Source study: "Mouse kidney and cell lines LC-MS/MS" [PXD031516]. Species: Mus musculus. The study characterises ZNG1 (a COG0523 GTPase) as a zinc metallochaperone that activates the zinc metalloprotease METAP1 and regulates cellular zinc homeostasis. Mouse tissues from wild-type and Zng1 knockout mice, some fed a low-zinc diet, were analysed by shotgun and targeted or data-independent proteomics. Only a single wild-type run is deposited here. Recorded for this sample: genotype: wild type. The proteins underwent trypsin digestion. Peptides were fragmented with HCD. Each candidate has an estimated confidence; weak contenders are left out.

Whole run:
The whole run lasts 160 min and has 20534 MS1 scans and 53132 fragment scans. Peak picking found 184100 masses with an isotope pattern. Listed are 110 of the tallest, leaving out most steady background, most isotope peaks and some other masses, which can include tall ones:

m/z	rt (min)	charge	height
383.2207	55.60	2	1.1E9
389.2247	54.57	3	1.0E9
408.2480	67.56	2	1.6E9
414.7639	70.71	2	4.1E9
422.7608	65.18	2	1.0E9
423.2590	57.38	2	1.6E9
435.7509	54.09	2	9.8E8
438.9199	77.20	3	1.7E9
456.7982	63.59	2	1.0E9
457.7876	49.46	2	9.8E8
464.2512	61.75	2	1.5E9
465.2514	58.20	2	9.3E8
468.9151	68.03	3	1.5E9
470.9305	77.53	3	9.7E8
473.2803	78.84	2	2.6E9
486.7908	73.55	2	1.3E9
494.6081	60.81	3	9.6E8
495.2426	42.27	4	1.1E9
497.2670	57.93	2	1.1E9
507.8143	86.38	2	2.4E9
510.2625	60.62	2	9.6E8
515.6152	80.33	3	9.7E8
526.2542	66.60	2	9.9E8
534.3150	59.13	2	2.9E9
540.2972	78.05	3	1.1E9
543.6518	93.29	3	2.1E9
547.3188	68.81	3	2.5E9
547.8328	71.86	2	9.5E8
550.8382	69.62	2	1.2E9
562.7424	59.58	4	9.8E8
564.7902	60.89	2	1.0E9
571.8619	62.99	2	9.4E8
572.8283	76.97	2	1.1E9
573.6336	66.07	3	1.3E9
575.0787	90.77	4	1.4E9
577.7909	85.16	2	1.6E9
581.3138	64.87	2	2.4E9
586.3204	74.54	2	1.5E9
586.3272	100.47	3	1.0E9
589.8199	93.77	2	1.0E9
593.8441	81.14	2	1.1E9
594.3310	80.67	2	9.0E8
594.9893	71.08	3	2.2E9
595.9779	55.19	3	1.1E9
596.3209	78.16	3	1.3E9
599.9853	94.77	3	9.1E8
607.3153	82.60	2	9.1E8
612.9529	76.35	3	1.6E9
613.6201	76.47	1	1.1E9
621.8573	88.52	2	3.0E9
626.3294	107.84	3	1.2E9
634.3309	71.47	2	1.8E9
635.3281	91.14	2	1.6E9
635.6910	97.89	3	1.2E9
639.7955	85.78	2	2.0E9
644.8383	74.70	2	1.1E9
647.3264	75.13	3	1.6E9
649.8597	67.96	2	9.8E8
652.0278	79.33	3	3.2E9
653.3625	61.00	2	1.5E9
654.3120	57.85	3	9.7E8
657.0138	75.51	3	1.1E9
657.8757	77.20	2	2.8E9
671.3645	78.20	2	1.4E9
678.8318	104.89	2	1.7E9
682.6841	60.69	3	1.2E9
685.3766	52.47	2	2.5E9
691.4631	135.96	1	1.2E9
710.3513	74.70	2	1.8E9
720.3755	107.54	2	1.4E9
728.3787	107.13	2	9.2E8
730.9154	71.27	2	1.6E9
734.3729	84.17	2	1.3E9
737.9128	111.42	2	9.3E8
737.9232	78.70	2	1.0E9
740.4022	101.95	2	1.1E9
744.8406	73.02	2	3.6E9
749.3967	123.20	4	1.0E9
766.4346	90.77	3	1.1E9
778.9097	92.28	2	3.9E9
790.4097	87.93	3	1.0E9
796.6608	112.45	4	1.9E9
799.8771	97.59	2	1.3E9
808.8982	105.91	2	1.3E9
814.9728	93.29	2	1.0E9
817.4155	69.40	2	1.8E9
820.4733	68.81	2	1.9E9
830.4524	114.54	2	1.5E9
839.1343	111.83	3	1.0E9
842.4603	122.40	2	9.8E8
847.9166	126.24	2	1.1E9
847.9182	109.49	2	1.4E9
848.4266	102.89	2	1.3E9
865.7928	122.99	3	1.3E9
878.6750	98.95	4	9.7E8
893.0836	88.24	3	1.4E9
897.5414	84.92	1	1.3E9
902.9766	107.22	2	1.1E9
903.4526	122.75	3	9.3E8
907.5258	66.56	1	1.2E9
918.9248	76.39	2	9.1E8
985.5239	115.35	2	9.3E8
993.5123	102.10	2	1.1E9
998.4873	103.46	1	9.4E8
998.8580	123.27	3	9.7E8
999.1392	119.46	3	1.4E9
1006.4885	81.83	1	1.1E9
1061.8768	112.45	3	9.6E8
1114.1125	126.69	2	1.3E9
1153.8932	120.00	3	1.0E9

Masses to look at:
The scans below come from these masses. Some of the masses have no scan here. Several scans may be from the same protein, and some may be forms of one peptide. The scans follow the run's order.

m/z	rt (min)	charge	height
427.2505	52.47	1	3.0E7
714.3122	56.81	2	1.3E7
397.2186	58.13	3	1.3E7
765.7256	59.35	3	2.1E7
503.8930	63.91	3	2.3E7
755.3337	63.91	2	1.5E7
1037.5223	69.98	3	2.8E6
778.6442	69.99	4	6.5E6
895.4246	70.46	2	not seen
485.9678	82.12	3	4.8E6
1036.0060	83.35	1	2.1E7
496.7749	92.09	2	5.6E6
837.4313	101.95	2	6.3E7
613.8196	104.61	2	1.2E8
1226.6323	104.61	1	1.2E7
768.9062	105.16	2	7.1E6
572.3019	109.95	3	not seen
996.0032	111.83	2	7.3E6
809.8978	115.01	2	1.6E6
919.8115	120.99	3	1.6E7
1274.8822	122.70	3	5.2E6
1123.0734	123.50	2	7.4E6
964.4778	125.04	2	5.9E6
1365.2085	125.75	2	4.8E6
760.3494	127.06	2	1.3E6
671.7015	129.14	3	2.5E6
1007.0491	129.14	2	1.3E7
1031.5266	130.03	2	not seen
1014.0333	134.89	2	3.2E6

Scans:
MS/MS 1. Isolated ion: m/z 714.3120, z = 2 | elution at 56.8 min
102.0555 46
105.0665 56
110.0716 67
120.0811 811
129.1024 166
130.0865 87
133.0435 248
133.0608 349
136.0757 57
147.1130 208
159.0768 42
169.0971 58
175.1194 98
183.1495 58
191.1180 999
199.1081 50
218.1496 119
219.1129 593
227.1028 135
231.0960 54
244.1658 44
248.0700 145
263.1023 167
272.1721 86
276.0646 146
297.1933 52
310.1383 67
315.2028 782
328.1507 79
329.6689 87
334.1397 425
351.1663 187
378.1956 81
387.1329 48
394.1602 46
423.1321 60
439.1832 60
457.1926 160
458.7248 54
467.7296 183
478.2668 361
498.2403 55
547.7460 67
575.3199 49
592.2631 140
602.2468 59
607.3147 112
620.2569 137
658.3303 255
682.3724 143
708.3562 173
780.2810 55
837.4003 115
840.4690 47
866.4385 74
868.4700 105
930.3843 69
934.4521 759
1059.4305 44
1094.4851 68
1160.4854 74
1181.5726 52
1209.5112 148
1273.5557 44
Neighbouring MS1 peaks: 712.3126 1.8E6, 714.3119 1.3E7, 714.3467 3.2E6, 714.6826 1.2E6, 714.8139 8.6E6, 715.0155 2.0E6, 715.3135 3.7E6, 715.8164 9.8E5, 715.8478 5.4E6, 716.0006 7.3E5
Best candidate: AFDC[Carbamidomethyl]PETEYPAK
Assignment confidence: 0.99
Interpreted peaks:
- 147.11: y1
- 218.15: y2
- 315.20: y3
- 478.27: y4
- 607.31: y5
- 708.36: y6
- 837.40: y7
- 934.45: y8
- 467.73: y8^2
- 1094.49: y9
- 547.75: y9^2
- 1209.51: y10
- 219.11: b2
- 334.14: b3
- 129.10: y1-18
- 130.09: y1-17
- 297.19: y3-18
- 458.72: y8-18^2
- 191.12: a2
- 169.10: internal PA
- 199.11: internal PE-28
- 227.10: internal PE
- 231.10: internal ET
- 248.07: internal DC[Carbamidomethyl]-28
- 263.10: internal FD
- 276.06: internal DC[Carbamidomethyl]
- 310.14: internal PET-18
- 328.15: internal PET
- 387.13: internal C[Carbamidomethyl]PE
- 394.16: internal TEY
- 423.13: internal FDC[Carbamidomethyl]
- 457.19: internal PETE
- 620.26: internal PETEY
- 102.06: imm E
- 120.08: imm F
- 133.04: imm C(cam)
- 136.08: imm Y

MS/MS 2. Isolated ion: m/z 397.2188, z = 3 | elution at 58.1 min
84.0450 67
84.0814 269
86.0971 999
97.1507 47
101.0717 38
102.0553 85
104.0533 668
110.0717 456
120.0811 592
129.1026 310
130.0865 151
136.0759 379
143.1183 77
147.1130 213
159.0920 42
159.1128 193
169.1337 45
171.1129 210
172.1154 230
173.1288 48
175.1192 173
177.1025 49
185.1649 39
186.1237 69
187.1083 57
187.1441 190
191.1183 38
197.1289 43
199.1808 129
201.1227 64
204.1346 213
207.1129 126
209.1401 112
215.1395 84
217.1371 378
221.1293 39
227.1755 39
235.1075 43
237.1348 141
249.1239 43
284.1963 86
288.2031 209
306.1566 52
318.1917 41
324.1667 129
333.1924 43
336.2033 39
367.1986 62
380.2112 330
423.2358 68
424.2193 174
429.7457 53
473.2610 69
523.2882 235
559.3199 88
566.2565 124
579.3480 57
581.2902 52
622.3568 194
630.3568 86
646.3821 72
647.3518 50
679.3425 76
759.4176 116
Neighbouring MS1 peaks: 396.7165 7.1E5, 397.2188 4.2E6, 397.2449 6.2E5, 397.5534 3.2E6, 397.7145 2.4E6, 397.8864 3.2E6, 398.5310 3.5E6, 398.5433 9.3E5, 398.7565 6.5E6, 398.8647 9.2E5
Best candidate: MLSVHVVGYGK
Assignment confidence: 0.99
Interpreted peaks:
- 147.11: y1
- 204.13: y2
- 367.20: y3
- 424.22: y4
- 523.29: y5
- 622.36: y6
- 759.42: y7
- 380.21: y7^2
- 429.75: y8^2
- 473.26: y9^2
- 129.10: y1-18
- 130.09: y1-17
- 186.12: y2-18
- 187.11: y2-17
- 217.14: a2
- 173.13: internal LS-28
- 201.12: internal LS
- 209.14: internal VH-28
- 237.13: internal VH
- 306.16: internal SVH-18
- 324.17: internal SVH
- 336.20: internal VHV
- 423.24: internal SVHV
- 84.08: imm K-17
- 86.10: imm L/I
- 104.05: imm M
- 110.07: imm H
- 136.08: imm Y

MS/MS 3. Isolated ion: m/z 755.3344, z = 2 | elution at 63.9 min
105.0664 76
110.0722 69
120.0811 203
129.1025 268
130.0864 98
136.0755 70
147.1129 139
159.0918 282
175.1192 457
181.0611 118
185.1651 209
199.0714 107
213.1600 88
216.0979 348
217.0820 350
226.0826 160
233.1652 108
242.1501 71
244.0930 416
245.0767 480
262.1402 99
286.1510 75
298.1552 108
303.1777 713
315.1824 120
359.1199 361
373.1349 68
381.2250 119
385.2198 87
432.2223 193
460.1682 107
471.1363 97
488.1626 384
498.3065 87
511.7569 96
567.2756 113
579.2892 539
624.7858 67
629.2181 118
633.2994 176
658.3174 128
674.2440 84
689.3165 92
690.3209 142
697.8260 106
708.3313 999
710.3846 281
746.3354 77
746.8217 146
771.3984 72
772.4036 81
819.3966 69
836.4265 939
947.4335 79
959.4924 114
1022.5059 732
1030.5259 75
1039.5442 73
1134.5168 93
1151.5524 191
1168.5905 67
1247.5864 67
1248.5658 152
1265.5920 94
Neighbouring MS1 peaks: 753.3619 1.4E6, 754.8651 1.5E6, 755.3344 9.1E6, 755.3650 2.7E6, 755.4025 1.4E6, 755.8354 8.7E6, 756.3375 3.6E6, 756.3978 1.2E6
Best candidate: DENEWKEFEQR
Assignment confidence: 0.99
Interpreted peaks:
- 175.12: y1
- 303.18: y2
- 432.22: y3
- 579.29: y4
- 708.33: y5
- 836.43: y6
- 1022.51: y7
- 511.76: y7^2
- 1151.55: y8
- 1265.59: y9
- 633.30: y9^2
- 697.83: y10^2
- 245.08: b2
- 359.12: b3
- 488.16: b4
- 674.24: b5
- 286.15: y2-17
- 690.32: y5-18
- 819.40: y6-17
- 1134.52: y8-17
- 567.28: y8-18^2
- 1247.59: y9-18
- 1248.57: y9-17
- 624.79: y9-17^2
- 471.14: b4-17
- 217.08: a2
- 460.17: a4
- 746.34: parent-18^2
- 746.82: parent-17^2
- 216.10: internal EN-28
- 226.08: internal EN-18
- 244.09: internal EN
- 315.18: internal WK
- 373.13: internal ENE
- 120.08: imm F
- 159.09: imm W

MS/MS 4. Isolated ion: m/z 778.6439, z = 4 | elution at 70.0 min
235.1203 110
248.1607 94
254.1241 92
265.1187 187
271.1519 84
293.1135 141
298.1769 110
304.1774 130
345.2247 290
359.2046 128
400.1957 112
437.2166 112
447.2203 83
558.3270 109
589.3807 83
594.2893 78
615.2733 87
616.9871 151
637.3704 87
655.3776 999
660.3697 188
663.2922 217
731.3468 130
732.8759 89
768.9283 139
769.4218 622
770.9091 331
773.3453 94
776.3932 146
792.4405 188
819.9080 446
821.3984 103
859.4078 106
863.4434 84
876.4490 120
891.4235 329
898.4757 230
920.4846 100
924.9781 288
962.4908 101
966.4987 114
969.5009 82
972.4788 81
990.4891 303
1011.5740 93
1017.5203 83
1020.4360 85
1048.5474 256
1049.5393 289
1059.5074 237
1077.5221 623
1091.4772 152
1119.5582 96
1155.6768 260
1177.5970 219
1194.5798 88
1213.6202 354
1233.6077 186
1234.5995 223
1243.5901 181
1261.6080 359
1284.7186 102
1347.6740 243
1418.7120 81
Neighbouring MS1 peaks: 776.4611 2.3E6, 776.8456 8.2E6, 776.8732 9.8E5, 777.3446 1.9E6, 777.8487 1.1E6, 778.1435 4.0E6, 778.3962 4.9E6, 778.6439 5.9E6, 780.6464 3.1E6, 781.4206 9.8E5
Best candidate: YEALREEVSPSPLSSSTVEGAQHPPAAATK selected as M+2
Assignment confidence: 0.99
Interpreted peaks:
- 248.16: y2
- 558.33: y6
- 655.38: y7
- 792.44: y8
- 1048.55: y11
- 1177.60: y12
- 732.88: y15^2
- 776.39: y16^2
- 819.91: y17^2
- 876.45: y18^2
- 924.98: y19^2
- 616.99: y19^3
- 293.11: b2
- 891.42: b7
- 990.49: b8
- 1077.52: b9
- 1261.61: b11
- 271.15: y6-17^2
- 637.37: y7-18
- 972.48: b8-18
- 1059.51: b9-18
- 1243.59: b11-18
- 265.12: a2
- 962.49: a8
- 1233.61: a11
- 235.12: internal HP
- 298.18: internal SPL

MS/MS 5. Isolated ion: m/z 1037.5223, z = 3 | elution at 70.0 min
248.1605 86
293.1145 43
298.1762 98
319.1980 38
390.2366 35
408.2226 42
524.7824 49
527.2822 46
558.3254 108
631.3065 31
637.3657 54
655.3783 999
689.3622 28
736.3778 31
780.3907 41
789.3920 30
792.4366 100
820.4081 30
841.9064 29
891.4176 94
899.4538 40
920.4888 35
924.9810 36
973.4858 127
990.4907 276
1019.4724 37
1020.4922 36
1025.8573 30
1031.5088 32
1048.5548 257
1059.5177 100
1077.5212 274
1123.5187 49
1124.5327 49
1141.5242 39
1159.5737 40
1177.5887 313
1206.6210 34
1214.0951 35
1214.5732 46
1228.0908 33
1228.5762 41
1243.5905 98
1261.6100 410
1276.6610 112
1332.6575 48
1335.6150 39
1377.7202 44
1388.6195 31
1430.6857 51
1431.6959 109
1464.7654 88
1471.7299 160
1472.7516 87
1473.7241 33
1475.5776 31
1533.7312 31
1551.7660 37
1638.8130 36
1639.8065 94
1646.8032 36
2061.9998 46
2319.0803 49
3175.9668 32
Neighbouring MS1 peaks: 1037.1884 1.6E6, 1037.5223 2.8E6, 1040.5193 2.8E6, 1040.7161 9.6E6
Best candidate: YEALREEVSPSPLSSSTVEGAQHPPAAATK selected as M+1
Assignment confidence: 0.99
Interpreted peaks:
- 248.16: y2
- 319.20: y3
- 390.24: y4
- 558.33: y6
- 655.38: y7
- 792.44: y8
- 920.49: y9
- 1048.55: y11
- 524.78: y11^2
- 1177.59: y12
- 1276.66: y13
- 1377.72: y14
- 689.36: y14^2
- 1464.77: y15
- 1551.77: y16
- 1638.81: y17
- 924.98: y19^2
- 1473.72: y29^2
- 293.11: b2
- 891.42: b7
- 990.49: b8
- 1077.52: b9
- 1261.61: b11
- 631.31: b11^2
- 1471.73: b13
- 736.38: b13^2
- 2062.00: b19
- 1031.51: b19^2
- 1159.57: b22^2
- 1228.09: b23^2
- 1431.70: b28^2
- 637.37: y7-18
- 1059.52: b9-18
- 1243.59: b11-18
- 298.18: internal SPL
- 408.22: internal PPAAA
- 1639.81: y17 isotope

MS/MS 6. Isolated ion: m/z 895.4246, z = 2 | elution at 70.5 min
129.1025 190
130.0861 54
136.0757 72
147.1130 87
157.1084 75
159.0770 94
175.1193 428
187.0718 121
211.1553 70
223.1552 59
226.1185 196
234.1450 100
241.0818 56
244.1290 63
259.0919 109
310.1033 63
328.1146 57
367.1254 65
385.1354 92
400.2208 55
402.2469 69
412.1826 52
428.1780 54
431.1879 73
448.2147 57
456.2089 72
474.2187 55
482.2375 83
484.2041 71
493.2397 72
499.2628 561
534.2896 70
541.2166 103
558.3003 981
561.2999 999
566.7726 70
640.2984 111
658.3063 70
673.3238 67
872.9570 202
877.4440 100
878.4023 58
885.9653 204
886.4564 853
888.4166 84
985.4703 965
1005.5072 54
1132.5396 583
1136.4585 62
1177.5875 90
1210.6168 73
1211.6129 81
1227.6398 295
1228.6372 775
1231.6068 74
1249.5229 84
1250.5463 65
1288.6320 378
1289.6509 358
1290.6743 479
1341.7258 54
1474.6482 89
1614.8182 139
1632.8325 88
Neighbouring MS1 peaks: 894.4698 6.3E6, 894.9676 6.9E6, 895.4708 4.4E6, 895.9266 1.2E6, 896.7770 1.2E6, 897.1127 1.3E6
Best candidate: EESGVGVFPSQDPAQSR
Assignment confidence: 0.99
Interpreted peaks:
- 175.12: y1
- 558.30: y5
- 673.32: y6
- 888.42: y8
- 985.47: y9
- 493.24: y9^2
- 1132.54: y10
- 566.77: y10^2
- 1231.61: y11
- 1288.63: y12
- 259.09: b2
- 658.31: b7
- 157.11: y1-18
- 241.08: b2-18
- 328.11: b3-18
- 385.14: b4-18
- 484.20: b5-18
- 640.30: b7-18
- 226.12: internal SGV-18
- 244.13: internal SGV
- 412.18: internal QDPA
- 428.18: internal PSQD

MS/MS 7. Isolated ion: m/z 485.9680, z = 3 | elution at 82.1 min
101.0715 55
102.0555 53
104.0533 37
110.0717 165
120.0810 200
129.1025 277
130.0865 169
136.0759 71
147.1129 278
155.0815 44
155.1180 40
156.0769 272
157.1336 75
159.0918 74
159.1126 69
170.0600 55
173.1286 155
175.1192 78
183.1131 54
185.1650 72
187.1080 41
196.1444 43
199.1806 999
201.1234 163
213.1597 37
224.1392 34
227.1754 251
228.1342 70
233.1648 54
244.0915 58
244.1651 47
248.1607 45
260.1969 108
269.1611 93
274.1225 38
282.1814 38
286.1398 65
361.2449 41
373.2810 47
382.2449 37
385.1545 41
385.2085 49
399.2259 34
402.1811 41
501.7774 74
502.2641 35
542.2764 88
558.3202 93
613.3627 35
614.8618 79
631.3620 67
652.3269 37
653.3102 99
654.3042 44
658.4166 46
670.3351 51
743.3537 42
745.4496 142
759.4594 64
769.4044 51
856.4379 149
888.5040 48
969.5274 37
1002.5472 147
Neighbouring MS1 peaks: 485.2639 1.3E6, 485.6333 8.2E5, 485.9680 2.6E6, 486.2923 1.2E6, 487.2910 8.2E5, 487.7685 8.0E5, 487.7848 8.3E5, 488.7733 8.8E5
Best candidate: LILINEKEELLK selected as M+1
Assignment confidence: 0.90
Interpreted peaks:
- 147.11: y1
- 260.20: y2
- 373.28: y3
- 631.36: y5
- 759.46: y6
- 888.50: y7
- 1002.55: y8
- 501.78: y8^2
- 558.32: y9^2
- 614.86: y10^2
- 227.18: b2
- 129.10: y1-18
- 130.09: y1-17
- 199.18: a2
- 102.06: imm E

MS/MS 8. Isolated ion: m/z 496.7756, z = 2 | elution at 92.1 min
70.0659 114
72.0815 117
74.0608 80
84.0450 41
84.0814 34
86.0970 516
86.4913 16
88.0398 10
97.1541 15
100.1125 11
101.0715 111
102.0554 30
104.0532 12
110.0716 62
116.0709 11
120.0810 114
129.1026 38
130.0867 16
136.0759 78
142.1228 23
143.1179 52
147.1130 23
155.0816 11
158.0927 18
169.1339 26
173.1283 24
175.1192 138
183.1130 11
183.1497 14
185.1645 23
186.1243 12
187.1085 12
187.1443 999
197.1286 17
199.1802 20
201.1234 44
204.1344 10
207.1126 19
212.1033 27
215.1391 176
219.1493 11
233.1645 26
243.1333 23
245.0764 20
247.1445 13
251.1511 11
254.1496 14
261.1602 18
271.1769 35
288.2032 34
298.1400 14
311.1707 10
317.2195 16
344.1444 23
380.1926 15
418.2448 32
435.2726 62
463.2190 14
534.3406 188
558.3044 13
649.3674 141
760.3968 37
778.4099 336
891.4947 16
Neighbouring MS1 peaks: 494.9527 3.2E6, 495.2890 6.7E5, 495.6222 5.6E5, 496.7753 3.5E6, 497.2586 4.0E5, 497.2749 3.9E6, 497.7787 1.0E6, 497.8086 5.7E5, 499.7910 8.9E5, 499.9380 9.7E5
Best candidate: TLEDVFLR
Assignment confidence: 0.99
Interpreted peaks:
- 175.12: y1
- 288.20: y2
- 435.27: y3
- 534.34: y4
- 649.37: y5
- 778.41: y6
- 891.49: y7
- 215.14: b2
- 158.09: y1-17
- 271.18: y2-17
- 418.24: y3-17
- 760.40: y6-18
- 197.13: b2-18
- 74.06: a1
- 187.14: a2
- 219.15: internal VF-28
- 233.16: internal FL-28
- 243.13: internal LE
- 245.08: internal ED
- 247.14: internal VF
- 261.16: internal FL
- 344.14: internal EDV
- 72.08: imm V
- 84.05: imm E-18
- 86.10: imm L/I
- 88.04: imm D
- 102.06: imm E
- 120.08: imm F

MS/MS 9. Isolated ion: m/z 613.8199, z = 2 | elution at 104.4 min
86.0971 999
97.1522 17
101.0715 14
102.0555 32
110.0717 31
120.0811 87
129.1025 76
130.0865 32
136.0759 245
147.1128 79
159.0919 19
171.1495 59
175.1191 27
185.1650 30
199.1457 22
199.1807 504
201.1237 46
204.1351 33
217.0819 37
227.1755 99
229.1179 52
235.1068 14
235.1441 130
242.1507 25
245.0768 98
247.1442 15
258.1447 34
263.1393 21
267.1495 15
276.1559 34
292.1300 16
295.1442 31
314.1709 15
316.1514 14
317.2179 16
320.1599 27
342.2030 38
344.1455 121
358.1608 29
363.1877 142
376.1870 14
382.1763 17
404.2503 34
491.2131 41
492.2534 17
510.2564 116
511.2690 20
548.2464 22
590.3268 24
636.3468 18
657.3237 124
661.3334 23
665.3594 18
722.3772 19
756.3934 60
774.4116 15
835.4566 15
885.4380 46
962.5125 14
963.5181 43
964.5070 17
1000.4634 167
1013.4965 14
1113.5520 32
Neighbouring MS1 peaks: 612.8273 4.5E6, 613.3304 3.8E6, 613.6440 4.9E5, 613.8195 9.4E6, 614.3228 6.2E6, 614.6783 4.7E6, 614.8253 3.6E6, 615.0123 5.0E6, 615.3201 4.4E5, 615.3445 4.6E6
Best candidate: LLDEVFFSEK
Assignment confidence: 0.99
Interpreted peaks:
- 147.11: y1
- 276.16: y2
- 363.19: y3
- 510.26: y4
- 657.32: y5
- 756.39: y6
- 885.44: y7
- 1000.46: y8
- 1113.55: y9
- 227.18: b2
- 342.20: b3
- 129.10: y1-18
- 130.09: y1-17
- 258.14: y2-18
- 320.16: y5-18^2
- 199.18: a2
- 201.12: internal LD-28
- 217.08: internal SE
- 229.12: internal LD
- 235.11: internal FS
- 245.08: internal DE
- 247.14: internal VF
- 267.15: internal FF-28
- 295.14: internal FF
- 344.15: internal DEV
- 358.16: internal LDE
- 376.19: internal EVF
- 382.18: internal FFS
- 491.21: internal DEVF
- 86.10: imm L/I
- 102.06: imm E
- 120.08: imm F

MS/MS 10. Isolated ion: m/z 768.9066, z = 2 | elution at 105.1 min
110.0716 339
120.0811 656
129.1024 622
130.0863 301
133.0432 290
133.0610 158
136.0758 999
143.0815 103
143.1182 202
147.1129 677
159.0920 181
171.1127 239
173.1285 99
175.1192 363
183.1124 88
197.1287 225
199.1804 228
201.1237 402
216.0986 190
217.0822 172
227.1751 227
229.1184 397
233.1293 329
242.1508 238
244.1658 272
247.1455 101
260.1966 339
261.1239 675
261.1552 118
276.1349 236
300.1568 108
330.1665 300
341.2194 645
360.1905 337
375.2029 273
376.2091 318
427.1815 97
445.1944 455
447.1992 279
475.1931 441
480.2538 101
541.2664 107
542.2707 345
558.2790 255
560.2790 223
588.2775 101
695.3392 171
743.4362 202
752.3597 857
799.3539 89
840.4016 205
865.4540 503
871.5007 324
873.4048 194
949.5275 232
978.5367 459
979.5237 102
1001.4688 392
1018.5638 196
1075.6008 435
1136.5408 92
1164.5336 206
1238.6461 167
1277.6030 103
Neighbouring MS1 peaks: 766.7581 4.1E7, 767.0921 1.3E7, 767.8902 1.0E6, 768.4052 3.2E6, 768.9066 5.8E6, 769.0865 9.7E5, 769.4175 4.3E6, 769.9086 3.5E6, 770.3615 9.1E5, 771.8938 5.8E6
Best candidate: [Gln->pyro-Glu]-QPEHLGLDQYIIK
Assignment confidence: 0.95
Interpreted peaks:
- 147.11: y1
- 260.20: y2
- 949.53: y8
- 475.19: b4
- 588.28: b5
- 873.40: b8
- 1001.47: b9
- 1164.53: b10
- 129.10: y1-18
- 130.09: y1-17
- 447.20: a4
- 560.28: a5
- 1136.54: a10
- 110.07: imm H
- 136.08: imm Y
Further peaks fit a co-eluting peptide: LDTDILLGSTC[Carbamidomethyl]SLK (2+, m/z 768.40): b2 229.12, b3 330.17, b4 445.19, b5 558.28, y6 695.34, y7 752.36

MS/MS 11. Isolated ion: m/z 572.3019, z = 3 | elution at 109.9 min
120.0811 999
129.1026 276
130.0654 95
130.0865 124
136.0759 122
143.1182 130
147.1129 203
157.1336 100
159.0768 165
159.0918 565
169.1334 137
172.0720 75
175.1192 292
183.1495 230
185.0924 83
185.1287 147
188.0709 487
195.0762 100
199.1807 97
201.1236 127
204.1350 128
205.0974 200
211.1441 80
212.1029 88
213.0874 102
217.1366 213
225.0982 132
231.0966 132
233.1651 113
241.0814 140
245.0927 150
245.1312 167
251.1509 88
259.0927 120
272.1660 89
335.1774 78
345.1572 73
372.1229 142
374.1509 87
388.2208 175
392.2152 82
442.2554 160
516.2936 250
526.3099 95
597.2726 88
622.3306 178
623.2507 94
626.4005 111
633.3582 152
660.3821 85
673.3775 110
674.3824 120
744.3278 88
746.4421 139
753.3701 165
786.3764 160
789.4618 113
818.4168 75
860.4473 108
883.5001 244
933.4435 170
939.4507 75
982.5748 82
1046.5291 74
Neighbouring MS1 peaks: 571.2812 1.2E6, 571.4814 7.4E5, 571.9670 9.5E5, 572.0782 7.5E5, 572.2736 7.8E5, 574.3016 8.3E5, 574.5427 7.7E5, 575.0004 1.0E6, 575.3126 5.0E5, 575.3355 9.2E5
Best candidate: no reliable match

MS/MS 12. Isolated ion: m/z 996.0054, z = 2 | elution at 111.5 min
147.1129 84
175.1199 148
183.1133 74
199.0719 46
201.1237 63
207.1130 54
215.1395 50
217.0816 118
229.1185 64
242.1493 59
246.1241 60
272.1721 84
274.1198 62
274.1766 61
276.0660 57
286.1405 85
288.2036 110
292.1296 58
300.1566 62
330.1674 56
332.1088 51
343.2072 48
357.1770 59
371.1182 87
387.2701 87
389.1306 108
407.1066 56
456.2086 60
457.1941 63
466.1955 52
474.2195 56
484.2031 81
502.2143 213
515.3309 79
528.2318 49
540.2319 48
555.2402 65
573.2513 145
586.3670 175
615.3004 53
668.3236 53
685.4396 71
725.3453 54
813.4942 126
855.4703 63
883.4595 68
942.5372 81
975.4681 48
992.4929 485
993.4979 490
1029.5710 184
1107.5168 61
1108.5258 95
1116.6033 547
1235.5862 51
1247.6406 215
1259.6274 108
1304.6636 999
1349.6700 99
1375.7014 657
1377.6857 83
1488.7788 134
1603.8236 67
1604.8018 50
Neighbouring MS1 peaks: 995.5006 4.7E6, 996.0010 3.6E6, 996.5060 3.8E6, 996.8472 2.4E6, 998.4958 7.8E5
Best candidate: no confident match

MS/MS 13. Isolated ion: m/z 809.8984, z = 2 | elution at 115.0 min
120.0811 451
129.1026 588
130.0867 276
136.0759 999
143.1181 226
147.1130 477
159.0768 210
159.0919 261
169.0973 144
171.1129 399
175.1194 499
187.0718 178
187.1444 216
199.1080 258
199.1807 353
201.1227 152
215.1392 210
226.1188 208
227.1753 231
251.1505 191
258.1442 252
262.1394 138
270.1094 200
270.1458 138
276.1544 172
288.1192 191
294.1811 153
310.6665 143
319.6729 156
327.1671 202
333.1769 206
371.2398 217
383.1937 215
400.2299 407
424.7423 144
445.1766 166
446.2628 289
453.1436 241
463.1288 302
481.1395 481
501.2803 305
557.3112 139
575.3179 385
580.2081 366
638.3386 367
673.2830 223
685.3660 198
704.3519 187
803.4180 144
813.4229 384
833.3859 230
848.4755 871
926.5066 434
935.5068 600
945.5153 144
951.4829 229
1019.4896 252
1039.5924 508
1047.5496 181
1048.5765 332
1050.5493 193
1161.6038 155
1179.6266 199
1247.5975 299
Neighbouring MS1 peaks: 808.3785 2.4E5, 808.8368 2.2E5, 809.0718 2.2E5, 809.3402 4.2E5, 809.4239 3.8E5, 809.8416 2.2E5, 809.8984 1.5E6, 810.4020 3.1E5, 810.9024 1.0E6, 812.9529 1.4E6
Best candidate: C[Pyro-carbamidomethyl]SSYVLLQENAPVR
Assignment confidence: 0.70
Interpreted peaks:
- 175.12: y1
- 371.24: y3
- 685.37: y6
- 813.42: y7
- 926.51: y8
- 1039.59: y9
- 481.14: b4
- 580.21: b5
- 463.13: b4-18
- 453.14: a4
- 136.08: imm Y

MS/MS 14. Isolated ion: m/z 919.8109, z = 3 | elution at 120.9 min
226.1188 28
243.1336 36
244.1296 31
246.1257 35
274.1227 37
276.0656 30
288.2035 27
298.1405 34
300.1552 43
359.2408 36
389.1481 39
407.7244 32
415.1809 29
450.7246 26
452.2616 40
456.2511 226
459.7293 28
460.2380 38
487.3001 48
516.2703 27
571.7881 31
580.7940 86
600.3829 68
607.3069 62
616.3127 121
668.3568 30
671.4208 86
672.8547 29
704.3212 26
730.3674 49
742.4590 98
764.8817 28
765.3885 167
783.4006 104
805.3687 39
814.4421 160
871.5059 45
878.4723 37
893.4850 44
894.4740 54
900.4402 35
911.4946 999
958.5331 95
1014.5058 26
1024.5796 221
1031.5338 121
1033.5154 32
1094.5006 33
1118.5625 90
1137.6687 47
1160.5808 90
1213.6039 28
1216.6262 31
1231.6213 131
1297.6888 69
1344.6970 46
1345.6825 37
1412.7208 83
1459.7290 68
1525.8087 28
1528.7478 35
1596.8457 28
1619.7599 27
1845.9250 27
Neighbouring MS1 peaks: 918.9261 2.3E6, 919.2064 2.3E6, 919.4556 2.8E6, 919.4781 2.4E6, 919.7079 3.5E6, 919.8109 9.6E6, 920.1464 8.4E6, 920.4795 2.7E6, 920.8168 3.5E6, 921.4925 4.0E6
Best candidate: KDGSASGTTLLEALDC[Carbamidomethyl]ILPPTRPTDK selected as M+1
Assignment confidence: 0.90
Interpreted peaks:
- 460.24: y4
- 814.44: y7
- 407.72: y7^2
- 911.49: y8
- 456.25: y8^2
- 1024.58: y9
- 1137.67: y10
- 1297.69: y11
- 1412.72: y12
- 1525.81: y13
- 1596.85: y14
- 244.13: b2
- 704.32: b8
- 805.37: b9
- 459.73: b10^2
- 1031.53: b11
- 516.27: b11^2
- 1160.58: b12
- 580.79: b12^2
- 1231.62: b13
- 616.31: b13^2
- 1344.70: b14
- 672.85: b14^2
- 1459.73: b15
- 730.37: b15^2
- 1619.76: b16
- 1845.93: b18
- 893.49: y8-18
- 894.47: y8-17
- 226.12: b2-18
- 900.44: b10-18
- 450.72: b10-18^2
- 1014.51: b11-17
- 571.79: b12-18^2
- 1213.60: b13-18
- 607.31: b13-18^2
- 243.13: internal LE
- 246.13: internal C[Carbamidomethyl]I-28
- 274.12: internal C[Carbamidomethyl]I
- 276.07: internal DC[Carbamidomethyl]
- 300.16: internal ALD
- 389.15: internal LDC[Carbamidomethyl]
- 452.26: internal PPTR

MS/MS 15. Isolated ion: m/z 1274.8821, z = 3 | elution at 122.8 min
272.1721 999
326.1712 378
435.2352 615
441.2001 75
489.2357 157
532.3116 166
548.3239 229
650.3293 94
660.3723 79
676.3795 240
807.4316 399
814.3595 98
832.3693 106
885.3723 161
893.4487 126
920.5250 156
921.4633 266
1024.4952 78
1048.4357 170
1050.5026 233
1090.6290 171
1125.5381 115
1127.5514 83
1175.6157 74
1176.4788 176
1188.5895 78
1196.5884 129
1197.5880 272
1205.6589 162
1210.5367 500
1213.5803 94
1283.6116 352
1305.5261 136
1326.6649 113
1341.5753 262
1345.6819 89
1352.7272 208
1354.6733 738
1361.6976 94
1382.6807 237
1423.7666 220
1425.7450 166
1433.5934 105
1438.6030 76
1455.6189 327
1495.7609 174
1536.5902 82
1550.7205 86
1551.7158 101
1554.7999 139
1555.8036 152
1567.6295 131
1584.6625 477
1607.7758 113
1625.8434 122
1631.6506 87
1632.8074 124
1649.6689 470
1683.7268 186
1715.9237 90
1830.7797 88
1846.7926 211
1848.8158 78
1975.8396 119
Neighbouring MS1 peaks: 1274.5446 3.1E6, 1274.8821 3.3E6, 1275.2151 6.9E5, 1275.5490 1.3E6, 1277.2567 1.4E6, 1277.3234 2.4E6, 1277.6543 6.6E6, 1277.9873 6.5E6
Best candidate: IEDNEFHYQEQTDPVEYVENMC[Carbamidomethyl]ENMQLYPR selected as M+2
Assignment confidence: 0.99
Interpreted peaks:
- 272.17: y2
- 435.24: y3
- 548.32: y4
- 676.38: y5
- 921.46: y7
- 1050.50: y8
- 1210.54: y9
- 1341.58: y10
- 1455.62: y11
- 1584.66: y12
- 1683.73: y13
- 1846.79: y14
- 1975.84: y15
- 885.37: b7
- 1048.44: b8
- 1305.53: b10
- 1433.59: b11
- 1649.67: b13
- 1438.60: y11-17
- 1567.63: y12-17
- 1631.65: b13-18
- 326.17: internal PVE
- 441.20: internal DPVE
- 489.24: internal PVEY

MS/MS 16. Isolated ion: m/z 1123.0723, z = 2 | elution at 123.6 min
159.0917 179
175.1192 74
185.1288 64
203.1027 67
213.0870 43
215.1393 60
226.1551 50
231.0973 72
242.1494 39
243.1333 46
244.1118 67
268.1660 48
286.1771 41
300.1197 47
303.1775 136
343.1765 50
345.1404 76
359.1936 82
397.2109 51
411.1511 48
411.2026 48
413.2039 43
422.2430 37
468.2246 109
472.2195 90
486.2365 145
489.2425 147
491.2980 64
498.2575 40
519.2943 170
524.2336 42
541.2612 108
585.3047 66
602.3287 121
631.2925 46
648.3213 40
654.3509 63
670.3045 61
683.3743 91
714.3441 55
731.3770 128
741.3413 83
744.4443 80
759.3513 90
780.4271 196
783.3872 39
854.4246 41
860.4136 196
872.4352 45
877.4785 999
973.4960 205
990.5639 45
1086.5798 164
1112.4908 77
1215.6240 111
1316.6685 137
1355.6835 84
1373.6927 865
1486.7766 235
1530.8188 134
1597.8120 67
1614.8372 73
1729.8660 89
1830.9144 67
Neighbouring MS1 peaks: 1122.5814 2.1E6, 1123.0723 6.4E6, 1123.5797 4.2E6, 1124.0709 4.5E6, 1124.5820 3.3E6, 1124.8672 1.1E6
Best candidate: IATETDQIGTEIIEELGEQR
Assignment confidence: 0.90
Interpreted peaks:
- 175.12: y1
- 303.18: y2
- 489.24: y4
- 602.33: y5
- 731.38: y6
- 860.41: y7
- 973.50: y8
- 1086.58: y9
- 1215.62: y10
- 1316.67: y11
- 1373.69: y12
- 1486.78: y13
- 1614.84: y14
- 1729.87: y15
- 1830.91: y16
- 185.13: b2
- 286.18: b3
- 631.29: b6
- 759.35: b7
- 872.44: b8
- 472.22: y4-17
- 585.30: y5-17
- 714.34: y6-17
- 1355.68: y12-18
- 1597.81: y14-17
- 268.17: b3-18
- 397.21: b4-18
- 498.26: b5-18
- 741.34: b7-18
- 854.42: b8-18
- 203.10: internal TE-28
- 213.09: internal TE-18
- 215.14: internal EI-28
- 231.10: internal TE
- 242.15: internal QI
- 243.13: internal EI
- 345.14: internal TDQ

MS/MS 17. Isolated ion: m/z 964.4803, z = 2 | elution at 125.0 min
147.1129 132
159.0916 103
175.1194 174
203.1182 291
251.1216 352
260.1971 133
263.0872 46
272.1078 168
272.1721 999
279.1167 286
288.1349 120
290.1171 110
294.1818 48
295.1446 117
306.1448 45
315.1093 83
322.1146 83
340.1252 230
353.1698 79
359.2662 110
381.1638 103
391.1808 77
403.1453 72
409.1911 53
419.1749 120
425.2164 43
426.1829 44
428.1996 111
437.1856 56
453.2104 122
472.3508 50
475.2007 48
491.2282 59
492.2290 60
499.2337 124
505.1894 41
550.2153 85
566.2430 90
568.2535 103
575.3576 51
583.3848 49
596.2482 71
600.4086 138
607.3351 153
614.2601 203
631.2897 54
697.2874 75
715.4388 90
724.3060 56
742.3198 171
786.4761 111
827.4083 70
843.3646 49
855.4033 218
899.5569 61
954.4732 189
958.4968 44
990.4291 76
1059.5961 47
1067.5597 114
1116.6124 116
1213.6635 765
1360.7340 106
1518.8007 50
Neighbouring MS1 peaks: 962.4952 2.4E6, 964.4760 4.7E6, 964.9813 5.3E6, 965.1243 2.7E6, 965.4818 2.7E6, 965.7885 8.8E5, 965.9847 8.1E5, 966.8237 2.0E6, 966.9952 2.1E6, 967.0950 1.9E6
Best candidate: FMMGTFPGC[Carbamidomethyl]LADQIVLK
Assignment confidence: 0.99
Interpreted peaks:
- 147.11: y1
- 260.20: y2
- 359.27: y3
- 472.35: y4
- 600.41: y5
- 715.44: y6
- 786.48: y7
- 899.56: y8
- 1059.60: y9
- 1116.61: y10
- 1213.66: y11
- 607.34: y11^2
- 1360.73: y12
- 1518.80: y14
- 279.12: b2
- 583.38: y5-17
- 550.22: b5-18
- 697.29: b6-18
- 251.12: a2
- 272.11: internal MGT-18
- 288.13: internal GTF-18
- 290.12: internal MGT
- 306.14: internal GTF
- 428.20: internal PGC[Carbamidomethyl]L
- 437.19: internal MGTF
- 499.23: internal PGC[Carbamidomethyl]LA
- 614.26: internal PGC[Carbamidomethyl]LAD
Further peaks fit a co-eluting peptide: DSHIFQDFWQETAESLNTLDKDPR (3+, m/z 964.79): y1 175.12, y2 272.17, b3 340.13, b4 453.21, b7 843.36, y8 958.50, b8 990.43

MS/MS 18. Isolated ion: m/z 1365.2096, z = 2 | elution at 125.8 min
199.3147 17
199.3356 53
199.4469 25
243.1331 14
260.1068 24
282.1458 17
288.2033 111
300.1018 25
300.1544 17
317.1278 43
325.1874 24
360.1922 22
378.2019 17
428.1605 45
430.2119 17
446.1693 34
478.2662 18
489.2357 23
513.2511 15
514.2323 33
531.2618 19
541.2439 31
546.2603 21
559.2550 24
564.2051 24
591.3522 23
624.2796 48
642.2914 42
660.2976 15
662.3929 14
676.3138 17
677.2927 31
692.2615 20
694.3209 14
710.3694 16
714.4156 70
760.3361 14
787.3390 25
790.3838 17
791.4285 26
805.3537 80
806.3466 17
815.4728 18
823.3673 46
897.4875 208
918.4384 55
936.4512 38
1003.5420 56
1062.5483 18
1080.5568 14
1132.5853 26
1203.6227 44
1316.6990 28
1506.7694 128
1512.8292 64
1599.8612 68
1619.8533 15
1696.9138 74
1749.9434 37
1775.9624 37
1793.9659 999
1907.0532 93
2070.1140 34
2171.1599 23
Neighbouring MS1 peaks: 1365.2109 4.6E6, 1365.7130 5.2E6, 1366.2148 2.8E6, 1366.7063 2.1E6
Best candidate: EGMQLTYLPPSPVLAESTTPITDIR
Assignment confidence: 0.99
Interpreted peaks:
- 288.20: y2
- 714.42: y6
- 1003.54: y9
- 1132.59: y10
- 1203.62: y11
- 1316.70: y12
- 1512.83: y14
- 1599.86: y15
- 1696.91: y16
- 1793.97: y17
- 897.49: y17^2
- 1907.05: y18
- 2070.11: y19
- 2171.16: y20
- 446.17: b4
- 559.26: b5
- 660.30: b6
- 823.37: b7
- 936.45: b8
- 791.43: y15-18^2
- 1775.96: y17-18
- 300.10: b3-18
- 428.16: b4-18
- 541.24: b5-18
- 642.29: b6-18
- 805.35: b7-18
- 806.35: b7-17
- 918.44: b8-18
- 531.26: a5
- 260.11: internal MQ
- 282.15: internal PPS
- 300.15: internal TTP
- 317.13: internal GMQ
- 360.19: internal LTY-18
- 378.20: internal LTY
- 430.21: internal GMQL
- 478.27: internal PPSPV
- 591.35: internal PPSPVL

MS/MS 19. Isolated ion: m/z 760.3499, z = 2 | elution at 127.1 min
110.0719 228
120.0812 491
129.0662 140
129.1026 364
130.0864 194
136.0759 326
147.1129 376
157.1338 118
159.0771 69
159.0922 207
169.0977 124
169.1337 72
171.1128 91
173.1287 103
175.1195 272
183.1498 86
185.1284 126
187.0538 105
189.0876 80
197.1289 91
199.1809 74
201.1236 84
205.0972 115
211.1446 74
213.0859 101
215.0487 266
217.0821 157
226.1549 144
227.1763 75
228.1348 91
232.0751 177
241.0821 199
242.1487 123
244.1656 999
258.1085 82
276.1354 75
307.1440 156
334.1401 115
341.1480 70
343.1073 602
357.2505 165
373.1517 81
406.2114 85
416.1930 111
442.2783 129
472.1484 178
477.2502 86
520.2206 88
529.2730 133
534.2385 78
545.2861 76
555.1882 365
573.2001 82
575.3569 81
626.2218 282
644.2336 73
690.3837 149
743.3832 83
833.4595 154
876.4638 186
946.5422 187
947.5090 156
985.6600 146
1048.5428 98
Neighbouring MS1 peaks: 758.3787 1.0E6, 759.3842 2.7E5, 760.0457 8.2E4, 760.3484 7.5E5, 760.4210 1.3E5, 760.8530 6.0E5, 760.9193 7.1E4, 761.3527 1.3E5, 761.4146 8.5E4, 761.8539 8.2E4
Best candidate: C[Pyro-carbamidomethyl]AQETAWDFALPK
Assignment confidence: 0.75
Interpreted peaks:
- 147.11: y1
- 244.17: y2
- 357.25: y3
- 575.36: y5
- 690.38: y6
- 876.46: y7
- 947.51: y8
- 1048.54: y9
- 215.05: b2
- 343.11: b3
- 472.15: b4
- 573.20: b5
- 644.23: b6
- 129.10: y1-18
- 130.09: y1-17
- 226.15: y2-18
- 555.19: b5-18
- 626.22: b6-18
- 187.05: a2
- 157.13: internal AL-28
- 183.15: internal LP-28
- 185.13: internal AL
- 211.14: internal LP
- 258.11: internal QE
- 334.14: internal DFA
- 373.15: internal AWD
- 520.22: internal AWDF
- 120.08: imm F
- 159.09: imm W

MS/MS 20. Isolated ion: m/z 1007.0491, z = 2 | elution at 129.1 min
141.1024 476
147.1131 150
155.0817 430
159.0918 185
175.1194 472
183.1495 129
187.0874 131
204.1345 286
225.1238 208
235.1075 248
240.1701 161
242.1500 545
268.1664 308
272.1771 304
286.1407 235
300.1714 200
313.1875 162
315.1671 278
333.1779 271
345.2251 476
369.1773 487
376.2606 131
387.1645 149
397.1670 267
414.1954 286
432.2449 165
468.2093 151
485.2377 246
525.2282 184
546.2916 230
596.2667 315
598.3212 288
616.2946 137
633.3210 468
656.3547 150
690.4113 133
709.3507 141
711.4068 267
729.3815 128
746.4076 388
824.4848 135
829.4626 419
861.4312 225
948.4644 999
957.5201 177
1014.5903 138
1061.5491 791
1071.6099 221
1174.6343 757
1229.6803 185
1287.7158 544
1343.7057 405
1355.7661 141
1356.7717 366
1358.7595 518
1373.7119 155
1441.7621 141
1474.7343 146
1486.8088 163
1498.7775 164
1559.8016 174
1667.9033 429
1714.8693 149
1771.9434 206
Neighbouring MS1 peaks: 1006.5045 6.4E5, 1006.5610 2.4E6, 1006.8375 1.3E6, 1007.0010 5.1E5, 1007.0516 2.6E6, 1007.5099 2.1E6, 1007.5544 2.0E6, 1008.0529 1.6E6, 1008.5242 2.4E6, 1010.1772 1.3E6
Best candidate: LQN[Deamidated]GLQALLISDLSNVEGK
Assignment confidence: 0.95
Interpreted peaks:
- 147.11: y1
- 204.13: y2
- 333.18: y3
- 432.24: y4
- 546.29: y5
- 633.32: y6
- 746.41: y7
- 861.43: y8
- 948.46: y9
- 1061.55: y10
- 1174.63: y11
- 1287.72: y12
- 1358.76: y13
- 1486.81: y14
- 1771.94: y17
- 242.15: b2
- 414.20: b4
- 315.17: y3-18
- 616.29: y6-17
- 729.38: y7-17
- 225.12: b2-17
- 709.35: b7-17
- 286.14: internal N[Deamidated]GL
- 313.19: internal LQA

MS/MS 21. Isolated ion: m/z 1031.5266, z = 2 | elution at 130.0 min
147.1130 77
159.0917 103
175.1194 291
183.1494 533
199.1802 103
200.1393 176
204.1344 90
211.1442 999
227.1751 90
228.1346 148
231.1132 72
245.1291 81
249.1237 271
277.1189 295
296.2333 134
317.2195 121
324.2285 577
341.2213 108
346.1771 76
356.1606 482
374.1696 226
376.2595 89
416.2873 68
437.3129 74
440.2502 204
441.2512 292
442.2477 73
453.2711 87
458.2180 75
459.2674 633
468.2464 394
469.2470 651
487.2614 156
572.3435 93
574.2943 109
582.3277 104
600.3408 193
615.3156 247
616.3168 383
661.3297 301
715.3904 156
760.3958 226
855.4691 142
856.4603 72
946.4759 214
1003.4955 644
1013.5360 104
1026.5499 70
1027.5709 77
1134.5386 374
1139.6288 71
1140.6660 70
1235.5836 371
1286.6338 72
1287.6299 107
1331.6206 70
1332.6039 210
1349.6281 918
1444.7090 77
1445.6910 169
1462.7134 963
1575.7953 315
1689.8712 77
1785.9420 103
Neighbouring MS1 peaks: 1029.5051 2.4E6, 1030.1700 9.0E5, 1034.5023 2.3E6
Best candidate: EFPLIINTMGWVSDNGLR
Assignment confidence: 0.99
Interpreted peaks:
- 175.12: y1
- 459.27: y4
- 574.29: y5
- 661.33: y6
- 760.40: y7
- 946.48: y8
- 1003.50: y9
- 1134.54: y10
- 1235.58: y11
- 1349.63: y12
- 1462.71: y13
- 1575.80: y14
- 1785.94: y16
- 277.12: b2
- 374.17: b3
- 487.26: b4
- 600.34: b5
- 1331.62: y12-18
- 1332.60: y12-17
- 1444.71: y13-18
- 1445.69: y13-17
- 356.16: b3-18
- 469.25: b4-18
- 582.33: b5-18
- 249.12: a2
- 346.18: a3
- 572.34: a5
- 183.15: internal PL-28
- 199.18: internal LI-28
- 200.14: internal IN-28
- 211.14: internal PL
- 227.18: internal LI
- 228.13: internal IN
- 245.13: internal FP
- 324.23: internal PLI
- 341.22: internal IIN
- 437.31: internal PLII
- 159.09: imm W

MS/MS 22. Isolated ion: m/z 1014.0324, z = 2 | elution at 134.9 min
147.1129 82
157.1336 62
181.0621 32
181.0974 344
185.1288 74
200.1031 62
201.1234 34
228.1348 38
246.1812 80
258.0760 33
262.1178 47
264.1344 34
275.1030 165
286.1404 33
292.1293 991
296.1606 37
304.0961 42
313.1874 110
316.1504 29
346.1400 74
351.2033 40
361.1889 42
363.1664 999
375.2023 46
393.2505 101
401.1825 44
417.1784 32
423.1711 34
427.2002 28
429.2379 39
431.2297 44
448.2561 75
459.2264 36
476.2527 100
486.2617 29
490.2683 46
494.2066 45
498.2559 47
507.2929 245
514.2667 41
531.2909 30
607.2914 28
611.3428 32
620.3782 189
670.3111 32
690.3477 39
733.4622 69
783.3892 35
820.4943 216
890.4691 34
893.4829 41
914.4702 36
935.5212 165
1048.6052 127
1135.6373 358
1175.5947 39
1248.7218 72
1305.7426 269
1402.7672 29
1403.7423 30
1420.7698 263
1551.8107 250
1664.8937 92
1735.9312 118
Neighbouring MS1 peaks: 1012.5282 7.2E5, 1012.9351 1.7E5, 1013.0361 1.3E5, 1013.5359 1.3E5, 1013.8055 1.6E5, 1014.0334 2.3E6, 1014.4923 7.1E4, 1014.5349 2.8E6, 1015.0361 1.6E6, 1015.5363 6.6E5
Best candidate: YQALMDGLSLDSLLNFVK
Assignment confidence: 0.99
Interpreted peaks:
- 147.11: y1
- 246.18: y2
- 393.25: y3
- 507.29: y4
- 620.38: y5
- 733.46: y6
- 820.49: y7
- 935.52: y8
- 1048.61: y9
- 1135.64: y10
- 1248.72: y11
- 1305.74: y12
- 1420.77: y13
- 1551.81: y14
- 1664.89: y15
- 1735.93: y16
- 292.13: b2
- 363.17: b3
- 476.25: b4
- 607.29: b5
- 490.27: y4-17
- 1402.77: y13-18
- 1403.74: y13-17
- 275.10: b2-17
- 346.14: b3-17
- 459.23: b4-17
- 264.13: a2
- 448.26: a4
- 157.13: internal AL-28
- 185.13: internal AL
- 200.10: internal QA
- 201.12: internal LS
- 228.13: internal LN
- 262.12: internal NF
- 286.14: internal DGL
- 304.10: internal MDG
- 313.19: internal QAL
- 316.15: internal SLD
- 361.19: internal NFV
- 375.20: internal LNF
- 417.18: internal LMDG
- 429.24: internal LSLD

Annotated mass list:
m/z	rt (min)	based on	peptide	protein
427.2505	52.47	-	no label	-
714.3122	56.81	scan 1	AFDC[Carbamidomethyl]PETEYPAK	Nrdc
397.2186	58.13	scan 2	MLSVHVVGYGK	Nrdc
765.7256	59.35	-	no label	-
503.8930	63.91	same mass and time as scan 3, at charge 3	DENEWKEFEQR	Cdv3
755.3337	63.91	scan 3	DENEWKEFEQR	Cdv3
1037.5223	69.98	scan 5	YEALREEVSPSPLSSSTVEGAQHPPAAATK selected as M+1	Synrg
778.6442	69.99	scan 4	YEALREEVSPSPLSSSTVEGAQHPPAAATK selected as M+2	Synrg
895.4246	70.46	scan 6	EESGVGVFPSQDPAQSR	Synrg
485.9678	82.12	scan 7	LILINEKEELLK selected as M+1	-
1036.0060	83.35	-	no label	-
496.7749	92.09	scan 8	TLEDVFLR	Mrps24
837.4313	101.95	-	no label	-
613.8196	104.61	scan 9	LLDEVFFSEK	Psma4
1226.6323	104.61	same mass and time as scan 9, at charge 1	LLDEVFFSEK	Psma4
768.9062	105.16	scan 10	[Gln->pyro-Glu]-QPEHLGLDQYIIK	Micu1
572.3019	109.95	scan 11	no label	-
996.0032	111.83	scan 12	no label	-
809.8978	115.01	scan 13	C[Pyro-carbamidomethyl]SSYVLLQENAPVR (uncertain)	Nol9, if the peptide is right
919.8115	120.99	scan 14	KDGSASGTTLLEALDC[Carbamidomethyl]ILPPTRPTDK selected as M+1	Eef1a1
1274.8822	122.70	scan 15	IEDNEFHYQEQTDPVEYVENMC[Carbamidomethyl]ENMQLYPR selected as M+2	Nrdc
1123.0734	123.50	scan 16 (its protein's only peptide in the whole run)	IATETDQIGTEIIEELGEQR	Vti1b (rests on one peptide)
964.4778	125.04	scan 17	FMMGTFPGC[Carbamidomethyl]LADQIVLK	Mrps24
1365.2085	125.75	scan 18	EGMQLTYLPPSPVLAESTTPITDIR	Nrdc
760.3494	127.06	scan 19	C[Pyro-carbamidomethyl]AQETAWDFALPK (uncertain)	Micu1, if the peptide is right
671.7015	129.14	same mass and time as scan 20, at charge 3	LQN[Deamidated]GLQALLISDLSNVEGK	Nrdc
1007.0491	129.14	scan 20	LQN[Deamidated]GLQALLISDLSNVEGK	Nrdc
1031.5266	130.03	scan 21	EFPLIINTMGWVSDNGLR	Nol9
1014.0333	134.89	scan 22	YQALMDGLSLDSLLNFVK	Nrdc

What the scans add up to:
- Scans 1, 2, 15, 18, 20 and 22: 6 peptides of Nardilysin (Nrdc, Q8BHG1). These scans cover residues 115-133, 559-588, 682-693, 843-860, 1093-1103 and 1121-1145 of its 1161 residues.
- Scans 4, 5 and 6: 2 peptides of Synergin gamma (Synrg, Q5SV85). These scans cover residues 270-286 and 707-736 of its 1306 residues.
- Scans 8 and 17: 2 peptides of Small ribosomal subunit protein uS3m (Mrps24, Q9CQV5). These scans cover residues 86-93 and 95-111 of its 167 residues.